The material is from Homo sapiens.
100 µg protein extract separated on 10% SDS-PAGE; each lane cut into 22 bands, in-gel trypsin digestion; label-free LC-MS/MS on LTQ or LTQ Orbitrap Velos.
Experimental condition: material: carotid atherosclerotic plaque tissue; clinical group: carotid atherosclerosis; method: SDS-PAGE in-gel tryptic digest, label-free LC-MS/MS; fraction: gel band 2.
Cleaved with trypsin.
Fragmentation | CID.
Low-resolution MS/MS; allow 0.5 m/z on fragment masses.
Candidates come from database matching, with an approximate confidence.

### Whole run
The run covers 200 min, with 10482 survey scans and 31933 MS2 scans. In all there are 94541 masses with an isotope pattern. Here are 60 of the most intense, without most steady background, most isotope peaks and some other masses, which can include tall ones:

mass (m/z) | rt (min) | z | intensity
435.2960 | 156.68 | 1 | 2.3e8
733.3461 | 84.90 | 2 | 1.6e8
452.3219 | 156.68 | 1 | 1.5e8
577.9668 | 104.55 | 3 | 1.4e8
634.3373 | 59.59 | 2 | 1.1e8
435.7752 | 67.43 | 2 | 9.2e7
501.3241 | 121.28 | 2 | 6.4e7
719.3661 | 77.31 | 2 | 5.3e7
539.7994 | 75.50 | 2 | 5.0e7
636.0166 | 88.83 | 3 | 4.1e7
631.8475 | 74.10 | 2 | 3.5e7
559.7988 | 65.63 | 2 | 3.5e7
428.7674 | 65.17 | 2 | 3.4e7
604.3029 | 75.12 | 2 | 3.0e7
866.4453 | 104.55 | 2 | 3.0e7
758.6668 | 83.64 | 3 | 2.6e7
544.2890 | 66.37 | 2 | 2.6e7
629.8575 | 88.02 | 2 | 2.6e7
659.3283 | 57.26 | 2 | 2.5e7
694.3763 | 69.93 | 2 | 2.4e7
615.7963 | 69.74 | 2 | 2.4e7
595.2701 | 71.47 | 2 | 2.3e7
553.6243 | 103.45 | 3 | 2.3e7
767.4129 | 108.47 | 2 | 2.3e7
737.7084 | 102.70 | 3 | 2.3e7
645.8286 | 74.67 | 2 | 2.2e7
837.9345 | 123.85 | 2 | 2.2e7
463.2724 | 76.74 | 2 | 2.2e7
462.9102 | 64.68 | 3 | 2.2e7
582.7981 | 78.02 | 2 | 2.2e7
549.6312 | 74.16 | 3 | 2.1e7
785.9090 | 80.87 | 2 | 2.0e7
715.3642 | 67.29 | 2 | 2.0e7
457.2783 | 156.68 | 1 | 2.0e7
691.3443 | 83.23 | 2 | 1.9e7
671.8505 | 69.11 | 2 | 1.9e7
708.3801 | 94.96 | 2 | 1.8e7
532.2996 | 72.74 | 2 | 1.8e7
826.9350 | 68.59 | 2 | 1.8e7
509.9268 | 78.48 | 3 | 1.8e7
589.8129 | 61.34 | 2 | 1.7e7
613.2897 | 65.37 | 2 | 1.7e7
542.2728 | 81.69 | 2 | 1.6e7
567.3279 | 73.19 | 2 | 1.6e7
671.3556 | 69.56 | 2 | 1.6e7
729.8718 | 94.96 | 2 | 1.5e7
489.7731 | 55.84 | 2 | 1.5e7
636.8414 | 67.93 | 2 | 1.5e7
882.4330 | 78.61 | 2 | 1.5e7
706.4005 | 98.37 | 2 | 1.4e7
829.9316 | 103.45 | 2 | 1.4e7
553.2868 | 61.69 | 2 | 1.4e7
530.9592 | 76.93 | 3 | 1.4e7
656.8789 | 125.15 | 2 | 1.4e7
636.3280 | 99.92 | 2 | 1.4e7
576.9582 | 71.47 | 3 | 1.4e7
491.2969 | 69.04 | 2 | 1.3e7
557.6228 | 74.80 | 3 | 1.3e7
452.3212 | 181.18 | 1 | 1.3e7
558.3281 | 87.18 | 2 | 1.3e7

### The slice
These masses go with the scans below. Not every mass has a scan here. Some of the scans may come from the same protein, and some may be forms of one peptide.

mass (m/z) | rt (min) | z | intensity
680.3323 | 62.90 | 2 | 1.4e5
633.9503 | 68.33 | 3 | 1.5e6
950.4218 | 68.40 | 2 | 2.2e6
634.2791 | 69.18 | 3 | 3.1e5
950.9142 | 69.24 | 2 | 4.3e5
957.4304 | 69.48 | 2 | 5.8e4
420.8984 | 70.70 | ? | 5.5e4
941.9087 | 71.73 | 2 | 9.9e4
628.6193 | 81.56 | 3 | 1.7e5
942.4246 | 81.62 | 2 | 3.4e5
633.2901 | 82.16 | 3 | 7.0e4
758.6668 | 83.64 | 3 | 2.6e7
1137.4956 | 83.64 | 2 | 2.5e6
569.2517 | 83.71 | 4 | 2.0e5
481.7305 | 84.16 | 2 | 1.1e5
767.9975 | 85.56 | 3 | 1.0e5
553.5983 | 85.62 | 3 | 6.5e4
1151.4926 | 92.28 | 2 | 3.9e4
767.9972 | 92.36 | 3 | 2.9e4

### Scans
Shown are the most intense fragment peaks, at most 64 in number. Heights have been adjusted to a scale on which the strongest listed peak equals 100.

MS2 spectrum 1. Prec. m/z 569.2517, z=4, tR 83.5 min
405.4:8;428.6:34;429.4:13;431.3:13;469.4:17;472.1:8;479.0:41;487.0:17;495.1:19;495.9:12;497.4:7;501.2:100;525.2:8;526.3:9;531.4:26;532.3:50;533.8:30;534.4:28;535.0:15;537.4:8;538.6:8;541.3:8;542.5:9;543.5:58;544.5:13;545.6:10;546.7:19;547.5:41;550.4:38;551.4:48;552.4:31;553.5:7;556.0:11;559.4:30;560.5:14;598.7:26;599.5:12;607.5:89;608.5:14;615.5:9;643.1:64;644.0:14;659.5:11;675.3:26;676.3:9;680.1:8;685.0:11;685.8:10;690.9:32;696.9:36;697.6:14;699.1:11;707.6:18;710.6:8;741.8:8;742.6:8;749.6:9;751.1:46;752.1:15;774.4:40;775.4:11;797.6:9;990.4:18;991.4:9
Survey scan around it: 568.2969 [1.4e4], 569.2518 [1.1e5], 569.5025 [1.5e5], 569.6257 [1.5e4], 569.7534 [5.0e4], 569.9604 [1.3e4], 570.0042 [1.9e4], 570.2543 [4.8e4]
Assignment: GEDEDEVSEAQETPDHAIFR
Est. probability: 99%
Marked peaks: 431.3 is b4+ or b8++, 472.1 is y12+++, 479.0 is y8++, 501.2 is y13+++, 531.4 is b10++, 543.5 is y9++, 607.5 is y10++, 643.1 is y11++, 675.3 is b6+, 676.3 is b6+ 13C, 696.9 is y18+++, 707.6 is y12++, 710.6 is b13++, 741.8 is y13-H2O++, 751.1 is y13++, 774.4 is b7+, 775.4 is b7+ 13C, 990.4 is b9+, 991.4 is b9+ 13C

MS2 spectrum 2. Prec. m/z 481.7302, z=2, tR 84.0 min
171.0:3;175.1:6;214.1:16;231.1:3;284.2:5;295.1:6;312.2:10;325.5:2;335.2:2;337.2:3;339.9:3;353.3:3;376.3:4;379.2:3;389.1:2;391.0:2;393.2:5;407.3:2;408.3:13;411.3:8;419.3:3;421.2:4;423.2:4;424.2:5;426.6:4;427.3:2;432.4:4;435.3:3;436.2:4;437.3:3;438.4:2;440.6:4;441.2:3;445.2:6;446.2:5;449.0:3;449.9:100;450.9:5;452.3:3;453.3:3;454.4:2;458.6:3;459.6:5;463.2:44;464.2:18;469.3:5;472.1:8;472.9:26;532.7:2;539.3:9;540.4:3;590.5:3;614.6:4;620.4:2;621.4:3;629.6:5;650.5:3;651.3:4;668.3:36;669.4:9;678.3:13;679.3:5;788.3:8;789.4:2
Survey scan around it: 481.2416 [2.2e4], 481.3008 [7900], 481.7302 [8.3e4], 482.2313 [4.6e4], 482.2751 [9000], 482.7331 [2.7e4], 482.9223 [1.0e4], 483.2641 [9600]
Assignment: FM(+15.99)EQVHR
Est. probability: 99%
Marked peaks: 175.1 is y1+, 312.2 is y2+, 393.2 is y3-H2O+, 408.3 is y6++, 411.3 is y3+, 424.2 is b3+, 472.9 is prec-H2O++, 539.3 is y4+, 540.4 is y4+ 13C, 668.3 is y5+, 669.4 is y5+ 13C, 788.3 is b6+, 789.4 is b6+ 13C

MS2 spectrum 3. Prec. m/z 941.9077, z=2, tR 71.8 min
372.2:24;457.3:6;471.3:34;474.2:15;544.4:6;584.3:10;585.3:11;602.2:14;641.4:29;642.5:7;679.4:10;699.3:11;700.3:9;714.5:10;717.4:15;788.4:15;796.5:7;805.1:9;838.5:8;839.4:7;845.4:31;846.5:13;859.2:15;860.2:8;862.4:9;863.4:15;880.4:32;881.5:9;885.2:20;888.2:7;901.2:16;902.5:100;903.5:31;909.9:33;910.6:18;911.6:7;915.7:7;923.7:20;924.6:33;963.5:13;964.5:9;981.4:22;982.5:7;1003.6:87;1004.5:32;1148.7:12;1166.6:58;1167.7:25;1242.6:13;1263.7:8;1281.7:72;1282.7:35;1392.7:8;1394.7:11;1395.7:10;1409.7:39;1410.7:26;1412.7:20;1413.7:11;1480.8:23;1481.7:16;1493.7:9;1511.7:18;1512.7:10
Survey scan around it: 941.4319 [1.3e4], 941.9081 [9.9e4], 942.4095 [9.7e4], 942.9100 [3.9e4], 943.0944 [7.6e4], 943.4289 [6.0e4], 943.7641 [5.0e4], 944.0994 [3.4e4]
Assignment: GGC(+57.02)QAQDYTGGM(+15.99)GIVN(-17.03)GAK
Est. probability: 70%
Alternative assignments: anything else, probability 30%
Marked peaks: 372.2 is y4+, 457.3 is b5-NH3+, 471.3 is y5+, 474.2 is b5+, 584.3 is y6+ or b6-H2O+, 585.3 is b6-NH3+, 602.2 is b6+, 641.4 is y7+, 642.5 is y7+ 13C, 699.3 is b7-H2O+, 717.4 is b7+, 788.4 is y8+, 805.1 is y16++, 845.4 is y9+, 846.5 is y9+ 13C, 862.4 is b8-H2O+, 863.4 is b8-NH3+, 880.4 is b8+, 881.5 is b8+ 13C, 885.2 is y17++, 902.5 is y10+, 903.5 is y10+ 13C, 981.4 is b9+, 982.5 is b9+ 13C, 1003.6 is y11+, 1004.5 is y11+ 13C, 1166.6 is y12+, 1167.7 is y12+ 13C, 1242.6 is b12+, 1263.7 is y13-H2O+, 1281.7 is y13+, 1282.7 is y13+ 13C, 1392.7 is y14-NH3+, 1409.7 is y14+, 1410.7 is y14+ 13C, 1412.7 is b14+, 1413.7 is b14+ 13C, 1480.8 is y15+, 1481.7 is y15+ 13C, 1493.7 is b15-H2O+, 1511.7 is b15+, 1512.7 is b15+ 13C

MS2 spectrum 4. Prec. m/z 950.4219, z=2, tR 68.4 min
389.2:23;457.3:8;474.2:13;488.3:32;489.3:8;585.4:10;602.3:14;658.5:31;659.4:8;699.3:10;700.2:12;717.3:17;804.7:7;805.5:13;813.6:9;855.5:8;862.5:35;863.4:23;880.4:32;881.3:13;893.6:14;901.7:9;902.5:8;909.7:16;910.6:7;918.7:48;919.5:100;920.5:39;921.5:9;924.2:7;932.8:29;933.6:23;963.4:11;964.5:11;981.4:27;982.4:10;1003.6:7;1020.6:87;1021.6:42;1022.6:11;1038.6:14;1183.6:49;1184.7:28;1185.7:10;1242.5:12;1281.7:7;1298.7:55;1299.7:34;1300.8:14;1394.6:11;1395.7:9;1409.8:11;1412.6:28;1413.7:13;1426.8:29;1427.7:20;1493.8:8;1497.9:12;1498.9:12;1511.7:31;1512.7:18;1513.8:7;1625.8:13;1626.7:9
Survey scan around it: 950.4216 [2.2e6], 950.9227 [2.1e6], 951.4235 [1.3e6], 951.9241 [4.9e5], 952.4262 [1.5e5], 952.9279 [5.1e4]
Assignment: GGC(+57.02)QAQDYTGGM(+15.99)GIVNGAK
Est. probability: 99%
Marked peaks: 389.2 is y4+, 457.3 is b5-NH3+, 474.2 is b5+, 488.3 is y5+, 489.3 is y5+ 13C, 585.4 is b6-NH3+, 602.3 is b6+, 658.5 is y7+, 659.4 is y7+ 13C, 699.3 is b7-H2O+, 700.2 is b7-NH3+, 717.3 is b7+, 805.5 is y8+, 813.6 is y16++, 862.5 is y9+, 880.4 is b8+, 881.3 is b8+ 13C, 893.6 is y17++, 919.5 is y10+, 920.5 is y10+ 13C, 963.4 is b9-H2O+, 981.4 is b9+, 982.4 is b9+ 13C, 1003.6 is y11-NH3+, 1020.6 is y11+, 1021.6 is y11+ 13C, 1183.6 is y12+, 1184.7 is y12+ 13C, 1242.5 is b12+, 1281.7 is y13-NH3+, 1298.7 is y13+, 1299.7 is y13+ 13C, 1394.6 is b14-H2O+, 1395.7 is b14-H2O+ 13C, 1409.8 is y14-NH3+, 1412.6 is b14+, 1413.7 is b14+ 13C, 1426.8 is y14+, 1427.7 is y14+ 13C, 1493.8 is b15-H2O+, 1497.9 is y15+, 1498.9 is y15+ 13C, 1511.7 is b15+, 1512.7 is b15+ 13C, 1625.8 is y16+, 1626.7 is y16+ 13C

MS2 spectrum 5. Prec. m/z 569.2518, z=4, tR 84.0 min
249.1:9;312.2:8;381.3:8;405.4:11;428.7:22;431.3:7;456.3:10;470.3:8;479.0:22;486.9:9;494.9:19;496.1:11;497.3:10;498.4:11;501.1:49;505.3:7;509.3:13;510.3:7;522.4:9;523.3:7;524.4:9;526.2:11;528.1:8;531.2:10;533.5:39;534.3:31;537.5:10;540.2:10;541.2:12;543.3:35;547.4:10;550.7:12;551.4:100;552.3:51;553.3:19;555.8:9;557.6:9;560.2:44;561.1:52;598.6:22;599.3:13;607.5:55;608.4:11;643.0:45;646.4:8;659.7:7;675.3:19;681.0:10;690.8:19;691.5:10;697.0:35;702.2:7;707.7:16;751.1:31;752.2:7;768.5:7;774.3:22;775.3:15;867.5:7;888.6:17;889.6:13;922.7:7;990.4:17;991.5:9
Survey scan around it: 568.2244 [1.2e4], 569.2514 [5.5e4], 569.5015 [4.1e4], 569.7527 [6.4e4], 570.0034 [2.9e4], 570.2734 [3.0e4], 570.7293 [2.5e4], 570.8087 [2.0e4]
The same precursor as scan 1 and at about the same time. The peaks in common include scan 1's y8++, y9++, y10++, y11++, y12++, y13++, y13+++ and y18+++.
Assignment: GEDEDEVSEAQETPDHAIFR
Est. probability: 99%
Marked peaks: 405.4 is y10+++, 479.0 is y8++, 501.1 is y13+++, 522.4 is b10-H2O++, 528.1 is b5-H2O+ or y14-H2O+++, 531.2 is b10++, 543.3 is y9++, 607.5 is y10++, 643.0 is y11++, 659.7 is b12++, 675.3 is b6+, 697.0 is y18+++, 707.7 is y12++, 751.1 is y13++, 774.3 is b7+, 922.7 is y16++, 990.4 is b9+, 991.5 is b9+ 13C

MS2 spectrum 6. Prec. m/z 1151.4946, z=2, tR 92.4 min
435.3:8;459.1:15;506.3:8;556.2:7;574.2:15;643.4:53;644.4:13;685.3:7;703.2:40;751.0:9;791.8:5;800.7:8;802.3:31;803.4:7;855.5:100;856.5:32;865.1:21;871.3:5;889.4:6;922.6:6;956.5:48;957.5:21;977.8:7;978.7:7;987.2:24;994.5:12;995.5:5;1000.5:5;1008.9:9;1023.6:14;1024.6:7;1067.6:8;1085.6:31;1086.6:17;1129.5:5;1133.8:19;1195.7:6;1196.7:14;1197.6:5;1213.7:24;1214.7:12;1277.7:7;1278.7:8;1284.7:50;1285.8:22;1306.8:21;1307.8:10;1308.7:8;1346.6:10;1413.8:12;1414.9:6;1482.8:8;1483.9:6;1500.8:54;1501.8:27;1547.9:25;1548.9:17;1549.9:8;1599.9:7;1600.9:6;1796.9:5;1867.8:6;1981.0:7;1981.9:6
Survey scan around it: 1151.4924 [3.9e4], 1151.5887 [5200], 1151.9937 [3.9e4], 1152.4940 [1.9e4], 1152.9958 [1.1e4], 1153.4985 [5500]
Relative to scan 5, this peptide measures about 28.00 Da heavier. Recurring here: that scan's y13++ and y16++. Moved by the same mass: that scan's b6+ to 703.2, b7+ to 802.3.
Assignment: (+27.99)-GEDEDEVSEAQETPDHAIFR
Est. probability: 90%
Marked peaks: 435.3 is y3+, 459.1 is b4+, 506.3 is y4+, 556.2 is b5-H2O+, 574.2 is b5+, 643.4 is y5+, 644.4 is y5+ 13C, 685.3 is b6-H2O+, 703.2 is b6+, 751.0 is y13++, 800.7 is y14++, 802.3 is b7+, 803.4 is b7+ 13C, 855.5 is y7+, 856.5 is y7+ 13C, 865.1 is y15++, 871.3 is b8-H2O+, 889.4 is b8+, 922.6 is y16++, 956.5 is y8+, 957.5 is y8+ 13C, 987.2 is y17++, 1000.5 is b9-H2O+, 1067.6 is y9-H2O+, 1085.6 is y9+, 1086.6 is y9+ 13C, 1195.7 is y10-H2O+, 1196.7 is y10-NH3+, 1197.6 is y10-NH3+ 13C, 1213.7 is y10+, 1214.7 is y10+ 13C, 1284.7 is y11+, 1285.8 is y11+ 13C, 1346.6 is b12+, 1413.8 is y12+, 1414.9 is y12+ 13C, 1482.8 is y13-H2O+, 1483.9 is y13-H2O+ 13C, 1500.8 is y13+, 1501.8 is y13+ 13C, 1599.9 is y14+, 1600.9 is y14+ 13C, 1796.9 is b16+, 1867.8 is b17+

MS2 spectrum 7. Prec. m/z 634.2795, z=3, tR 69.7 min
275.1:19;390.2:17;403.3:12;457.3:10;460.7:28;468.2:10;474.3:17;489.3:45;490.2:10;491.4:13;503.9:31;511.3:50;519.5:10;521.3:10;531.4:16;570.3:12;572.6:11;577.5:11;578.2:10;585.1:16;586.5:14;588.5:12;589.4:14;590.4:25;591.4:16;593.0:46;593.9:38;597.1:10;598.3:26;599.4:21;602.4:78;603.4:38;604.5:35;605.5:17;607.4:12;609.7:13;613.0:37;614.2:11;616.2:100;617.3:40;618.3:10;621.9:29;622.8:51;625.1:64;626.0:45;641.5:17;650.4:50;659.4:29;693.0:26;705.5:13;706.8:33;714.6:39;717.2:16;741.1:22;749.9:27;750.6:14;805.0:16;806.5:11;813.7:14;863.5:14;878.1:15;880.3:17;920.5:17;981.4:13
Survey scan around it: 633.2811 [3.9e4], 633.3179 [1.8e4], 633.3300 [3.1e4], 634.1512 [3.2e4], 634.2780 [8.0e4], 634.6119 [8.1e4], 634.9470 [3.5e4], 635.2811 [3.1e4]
Relative to scan 4, this peptide measures about 0.99 Da heavier. The peaks in common include scan 4's b5+, b7+, b8+ and b9+.
Assignment: GGC(+57.02)QAQDYTGGM(+15.99)GIVN(+0.98)GAK
Est. probability: 98%
Marked peaks: 275.1 is y3+ or b3+, 390.2 is y4+, 460.7 is y10++, 474.3 is b5+, 489.3 is y5+, 490.2 is y5+ 13C, 491.4 is b9++, 511.3 is y11++, 593.0 is y12++, 602.4 is y6+, 603.4 is y6+ 13C, 613.0 is b12-H2O++, 621.9 is b12++, 650.4 is y13++ or b13++, 659.4 is y7+, 706.8 is b14++, 714.6 is y14++, 717.2 is b7+, 749.9 is y15++, 805.0 is b16-H2O++ or y16-H2O++, 806.5 is y8+, 813.7 is b16++ or y16++, 863.5 is y9+, 878.1 is b18++, 880.3 is b8+, 920.5 is y10+, 981.4 is b9+

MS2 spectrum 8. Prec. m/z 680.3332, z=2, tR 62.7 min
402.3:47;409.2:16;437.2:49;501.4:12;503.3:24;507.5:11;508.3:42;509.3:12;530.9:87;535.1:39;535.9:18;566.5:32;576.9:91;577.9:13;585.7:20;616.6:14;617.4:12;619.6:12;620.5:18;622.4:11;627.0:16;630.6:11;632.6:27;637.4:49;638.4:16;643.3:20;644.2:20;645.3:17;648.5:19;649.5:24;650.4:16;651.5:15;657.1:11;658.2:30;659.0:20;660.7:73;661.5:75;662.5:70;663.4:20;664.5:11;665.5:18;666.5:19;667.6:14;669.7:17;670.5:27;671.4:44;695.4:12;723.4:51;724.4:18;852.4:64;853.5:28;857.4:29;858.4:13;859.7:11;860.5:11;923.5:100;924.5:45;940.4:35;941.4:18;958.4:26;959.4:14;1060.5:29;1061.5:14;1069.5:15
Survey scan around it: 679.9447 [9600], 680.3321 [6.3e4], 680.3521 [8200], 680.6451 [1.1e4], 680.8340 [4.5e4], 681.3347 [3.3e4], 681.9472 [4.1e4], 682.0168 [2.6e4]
Assignment: (+27.99)-VTAHAEGYTPSAK
Est. probability: 85%
Alternative assignments: anything else, probability 15%
Marked peaks: 402.3 is y4+, 409.2 is a4+, 437.2 is b4+, 503.3 is y5+, 508.3 is b5+, 509.3 is b5+ 13C, 530.9 is y10++, 566.5 is y11++, 637.4 is b6+, 638.4 is b6+ 13C, 666.5 is y6+, 671.4 is prec-H2O++, 723.4 is y7+, 724.4 is y7+ 13C, 852.4 is y8+, 853.5 is y8+ 13C, 857.4 is b8+, 858.4 is b8+ 13C, 923.5 is y9+, 924.5 is y9+ 13C, 940.4 is b9-H2O+, 941.4 is b9-H2O+ 13C, 958.4 is b9+, 959.4 is b9+ 13C, 1060.5 is y10+, 1061.5 is y10+ 13C

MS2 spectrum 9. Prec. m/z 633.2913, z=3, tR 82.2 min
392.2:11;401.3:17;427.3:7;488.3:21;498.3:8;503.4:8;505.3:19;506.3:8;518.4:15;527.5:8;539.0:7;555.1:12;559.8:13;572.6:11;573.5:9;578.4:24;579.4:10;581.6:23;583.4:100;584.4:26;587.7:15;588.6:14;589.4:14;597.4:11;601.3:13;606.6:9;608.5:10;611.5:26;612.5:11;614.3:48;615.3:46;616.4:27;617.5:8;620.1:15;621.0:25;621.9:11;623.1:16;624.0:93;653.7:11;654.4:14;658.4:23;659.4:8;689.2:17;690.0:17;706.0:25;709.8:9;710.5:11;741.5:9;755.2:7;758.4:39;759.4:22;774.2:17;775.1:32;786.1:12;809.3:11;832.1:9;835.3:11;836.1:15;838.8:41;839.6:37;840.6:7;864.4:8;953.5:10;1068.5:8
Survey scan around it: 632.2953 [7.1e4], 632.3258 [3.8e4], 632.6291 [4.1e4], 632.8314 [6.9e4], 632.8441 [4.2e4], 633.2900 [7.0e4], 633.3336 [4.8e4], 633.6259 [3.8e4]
Assignment: GGC(+71.04)QAQDYTGGMGIVNGAK
Est. probability: 35%
Alternative assignments: anything else, probability 65%
Marked peaks: 488.3 is y5+ or b5+, 498.3 is b9++, 583.4 is y6-H2O+, 601.3 is y6+, 621.0 is b12++, 658.4 is y7+, 659.4 is y7+ 13C, 706.0 is y14++ or b14++, 741.5 is y15++, 755.2 is b15++

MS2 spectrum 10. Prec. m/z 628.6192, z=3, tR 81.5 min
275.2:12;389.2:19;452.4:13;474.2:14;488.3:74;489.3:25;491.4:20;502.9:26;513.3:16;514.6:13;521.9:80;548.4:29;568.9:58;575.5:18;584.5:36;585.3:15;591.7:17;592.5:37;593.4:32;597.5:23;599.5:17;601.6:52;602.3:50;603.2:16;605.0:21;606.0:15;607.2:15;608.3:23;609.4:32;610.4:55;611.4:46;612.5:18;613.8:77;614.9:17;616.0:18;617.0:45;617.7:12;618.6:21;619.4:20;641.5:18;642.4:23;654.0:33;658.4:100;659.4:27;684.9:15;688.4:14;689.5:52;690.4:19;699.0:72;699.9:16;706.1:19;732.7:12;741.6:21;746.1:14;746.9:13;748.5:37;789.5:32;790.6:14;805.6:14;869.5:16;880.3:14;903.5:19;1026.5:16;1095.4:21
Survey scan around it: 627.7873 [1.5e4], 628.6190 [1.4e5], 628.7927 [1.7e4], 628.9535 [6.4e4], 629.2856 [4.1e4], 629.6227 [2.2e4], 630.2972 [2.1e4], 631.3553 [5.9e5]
Against scan 4, this peptide measures about 15.99 Da lighter. Recurring here: that scan's b5+, b6+, b8+, y4+, y5+ and y7+. Shifted by that mass: that scan's y8+ to 789.5, y10+ to 903.5.
Assignment: GGC(+57.02)QAQDYTGGMGIVNGAK
Est. probability: 99%
Marked peaks: 275.2 is y3+, 389.2 is y4+, 452.4 is y10++, 474.2 is b5+, 488.3 is y5+, 489.3 is y5+ 13C, 491.4 is b9++, 502.9 is y11++, 548.4 is b11++, 584.5 is y12++, 601.6 is y6+, 602.3 is b6+, 603.2 is b6+ 13C, 613.8 is b12++, 658.4 is y7+, 659.4 is y7+ 13C, 699.0 is b14++, 706.1 is y14++, 741.6 is y15++, 748.5 is b15++, 789.5 is y8+, 790.6 is y8+ 13C, 805.6 is y16++ or b16++, 869.5 is b18++, 880.3 is b8+, 903.5 is y10+

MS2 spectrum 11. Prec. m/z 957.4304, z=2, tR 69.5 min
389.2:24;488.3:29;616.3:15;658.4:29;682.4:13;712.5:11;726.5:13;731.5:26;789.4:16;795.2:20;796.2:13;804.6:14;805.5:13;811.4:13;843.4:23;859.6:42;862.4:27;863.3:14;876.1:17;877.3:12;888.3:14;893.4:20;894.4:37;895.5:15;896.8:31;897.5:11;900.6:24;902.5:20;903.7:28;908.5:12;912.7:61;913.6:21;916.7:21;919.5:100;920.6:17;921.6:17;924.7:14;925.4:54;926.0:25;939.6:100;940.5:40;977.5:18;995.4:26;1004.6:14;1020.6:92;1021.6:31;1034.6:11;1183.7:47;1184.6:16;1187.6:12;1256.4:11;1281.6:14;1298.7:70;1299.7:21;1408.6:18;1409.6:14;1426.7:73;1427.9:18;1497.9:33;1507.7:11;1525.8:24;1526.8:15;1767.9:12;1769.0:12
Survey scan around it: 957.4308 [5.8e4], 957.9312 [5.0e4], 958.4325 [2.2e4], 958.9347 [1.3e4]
Compared with scan 4, the neutral mass is about 14.02 Da heavier. Shared peaks include that scan's y7+, y9+, y10+, y11+, y12+, y13+, y14+ and y15+. Moved by the same mass: that scan's b6+ to 616.3, b7+ to 731.5, b8+ to 894.4, b9+ to 995.4, b12+ to 1256.4.
Assignment: GGC(+71.04)QAQDYTGGM(+15.99)GIVNGAK
Est. probability: 65%
Alternative assignments: anything else, probability 35%
Marked peaks: 389.2 is y4+ or a4+, 488.3 is b5+ or y5+, 616.3 is b6+, 658.4 is y7+, 731.5 is b7+, 862.4 is y9+, 863.3 is y9+ 13C, 894.4 is b8+, 895.5 is b8+ 13C, 900.6 is y17++, 902.5 is y10-NH3+, 919.5 is y10+, 920.6 is y10+ 13C, 977.5 is b9-H2O+, 995.4 is b9+, 1020.6 is y11+, 1021.6 is y11+ 13C, 1183.7 is y12+, 1184.6 is y12+ 13C, 1256.4 is b12+, 1281.6 is y13-NH3+, 1298.7 is y13+, 1299.7 is y13+ 13C, 1408.6 is b14-H2O+ or y14-H2O+, 1426.7 is y14+, 1427.9 is y14+ 13C, 1497.9 is y15+, 1507.7 is b15-H2O+, 1525.8 is b15+, 1526.8 is b15+ 13C, 1767.9 is b18+, 1769.0 is b18+ 13C

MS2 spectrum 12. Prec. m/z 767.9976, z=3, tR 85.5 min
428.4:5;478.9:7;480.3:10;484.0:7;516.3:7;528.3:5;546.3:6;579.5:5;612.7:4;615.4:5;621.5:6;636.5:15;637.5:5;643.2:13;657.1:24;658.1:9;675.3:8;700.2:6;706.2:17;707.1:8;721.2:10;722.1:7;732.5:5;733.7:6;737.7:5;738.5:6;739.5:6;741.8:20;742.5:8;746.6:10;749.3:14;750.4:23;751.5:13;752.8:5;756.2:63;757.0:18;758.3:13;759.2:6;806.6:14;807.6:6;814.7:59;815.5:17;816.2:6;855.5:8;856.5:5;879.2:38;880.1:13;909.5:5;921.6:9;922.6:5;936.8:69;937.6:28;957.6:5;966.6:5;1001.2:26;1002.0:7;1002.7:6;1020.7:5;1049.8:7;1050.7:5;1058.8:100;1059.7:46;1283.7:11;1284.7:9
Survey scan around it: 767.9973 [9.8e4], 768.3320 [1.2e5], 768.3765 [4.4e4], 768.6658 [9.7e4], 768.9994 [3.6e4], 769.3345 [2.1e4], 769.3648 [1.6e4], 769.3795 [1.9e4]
Assignment: no reliable match

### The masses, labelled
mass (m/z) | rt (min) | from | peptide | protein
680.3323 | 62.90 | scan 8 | (+27.99)-VTAHAEGYTPSAK | AEBP1
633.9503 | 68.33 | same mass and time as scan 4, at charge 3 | GGC(+57.02)QAQDYTGGM(+15.99)GIVNGAK | AEBP1
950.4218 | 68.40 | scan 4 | GGC(+57.02)QAQDYTGGM(+15.99)GIVNGAK | AEBP1
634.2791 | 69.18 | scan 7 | GGC(+57.02)QAQDYTGGM(+15.99)GIVN(+0.98)GAK | AEBP1
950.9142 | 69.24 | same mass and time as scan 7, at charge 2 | GGC(+57.02)QAQDYTGGM(+15.99)GIVN(+0.98)GAK | AEBP1
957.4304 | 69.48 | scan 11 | GGC(+71.04)QAQDYTGGM(+15.99)GIVNGAK (uncertain) | AEBP1, if the peptide is right
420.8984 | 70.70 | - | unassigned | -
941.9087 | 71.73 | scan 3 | GGC(+57.02)QAQDYTGGM(+15.99)GIVN(-17.03)GAK (uncertain) | AEBP1, if the peptide is right
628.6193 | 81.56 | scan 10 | GGC(+57.02)QAQDYTGGMGIVNGAK | AEBP1
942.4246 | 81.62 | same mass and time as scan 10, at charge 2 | GGC(+57.02)QAQDYTGGMGIVNGAK | AEBP1
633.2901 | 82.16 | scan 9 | GGC(+71.04)QAQDYTGGMGIVNGAK (only a guess) | AEBP1, if the peptide is right
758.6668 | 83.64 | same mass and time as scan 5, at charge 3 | GEDEDEVSEAQETPDHAIFR | AEBP1
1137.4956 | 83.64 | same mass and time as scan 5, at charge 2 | GEDEDEVSEAQETPDHAIFR | AEBP1
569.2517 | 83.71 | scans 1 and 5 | GEDEDEVSEAQETPDHAIFR | AEBP1
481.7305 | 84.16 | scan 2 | FM(+15.99)EQVHR | AEBP1 (or a close relative)
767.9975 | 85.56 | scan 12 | unassigned | -
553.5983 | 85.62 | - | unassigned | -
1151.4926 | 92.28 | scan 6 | (+27.99)-GEDEDEVSEAQETPDHAIFR | AEBP1
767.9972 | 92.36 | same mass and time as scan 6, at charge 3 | (+27.99)-GEDEDEVSEAQETPDHAIFR | AEBP1

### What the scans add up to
- Scans 1, 2, 4, 5, 6, 7, 8 and 10: 4 peptides of Adipocyte enhancer-binding protein 1 (AEBP1, Q8IUX7). These scans cover residues 794-813, 832-850, 900-906 and 953-965 of its 1158 residues. 1 of the peptides could also come from a close relative. Scans 3, 9 and 11 may belong here too.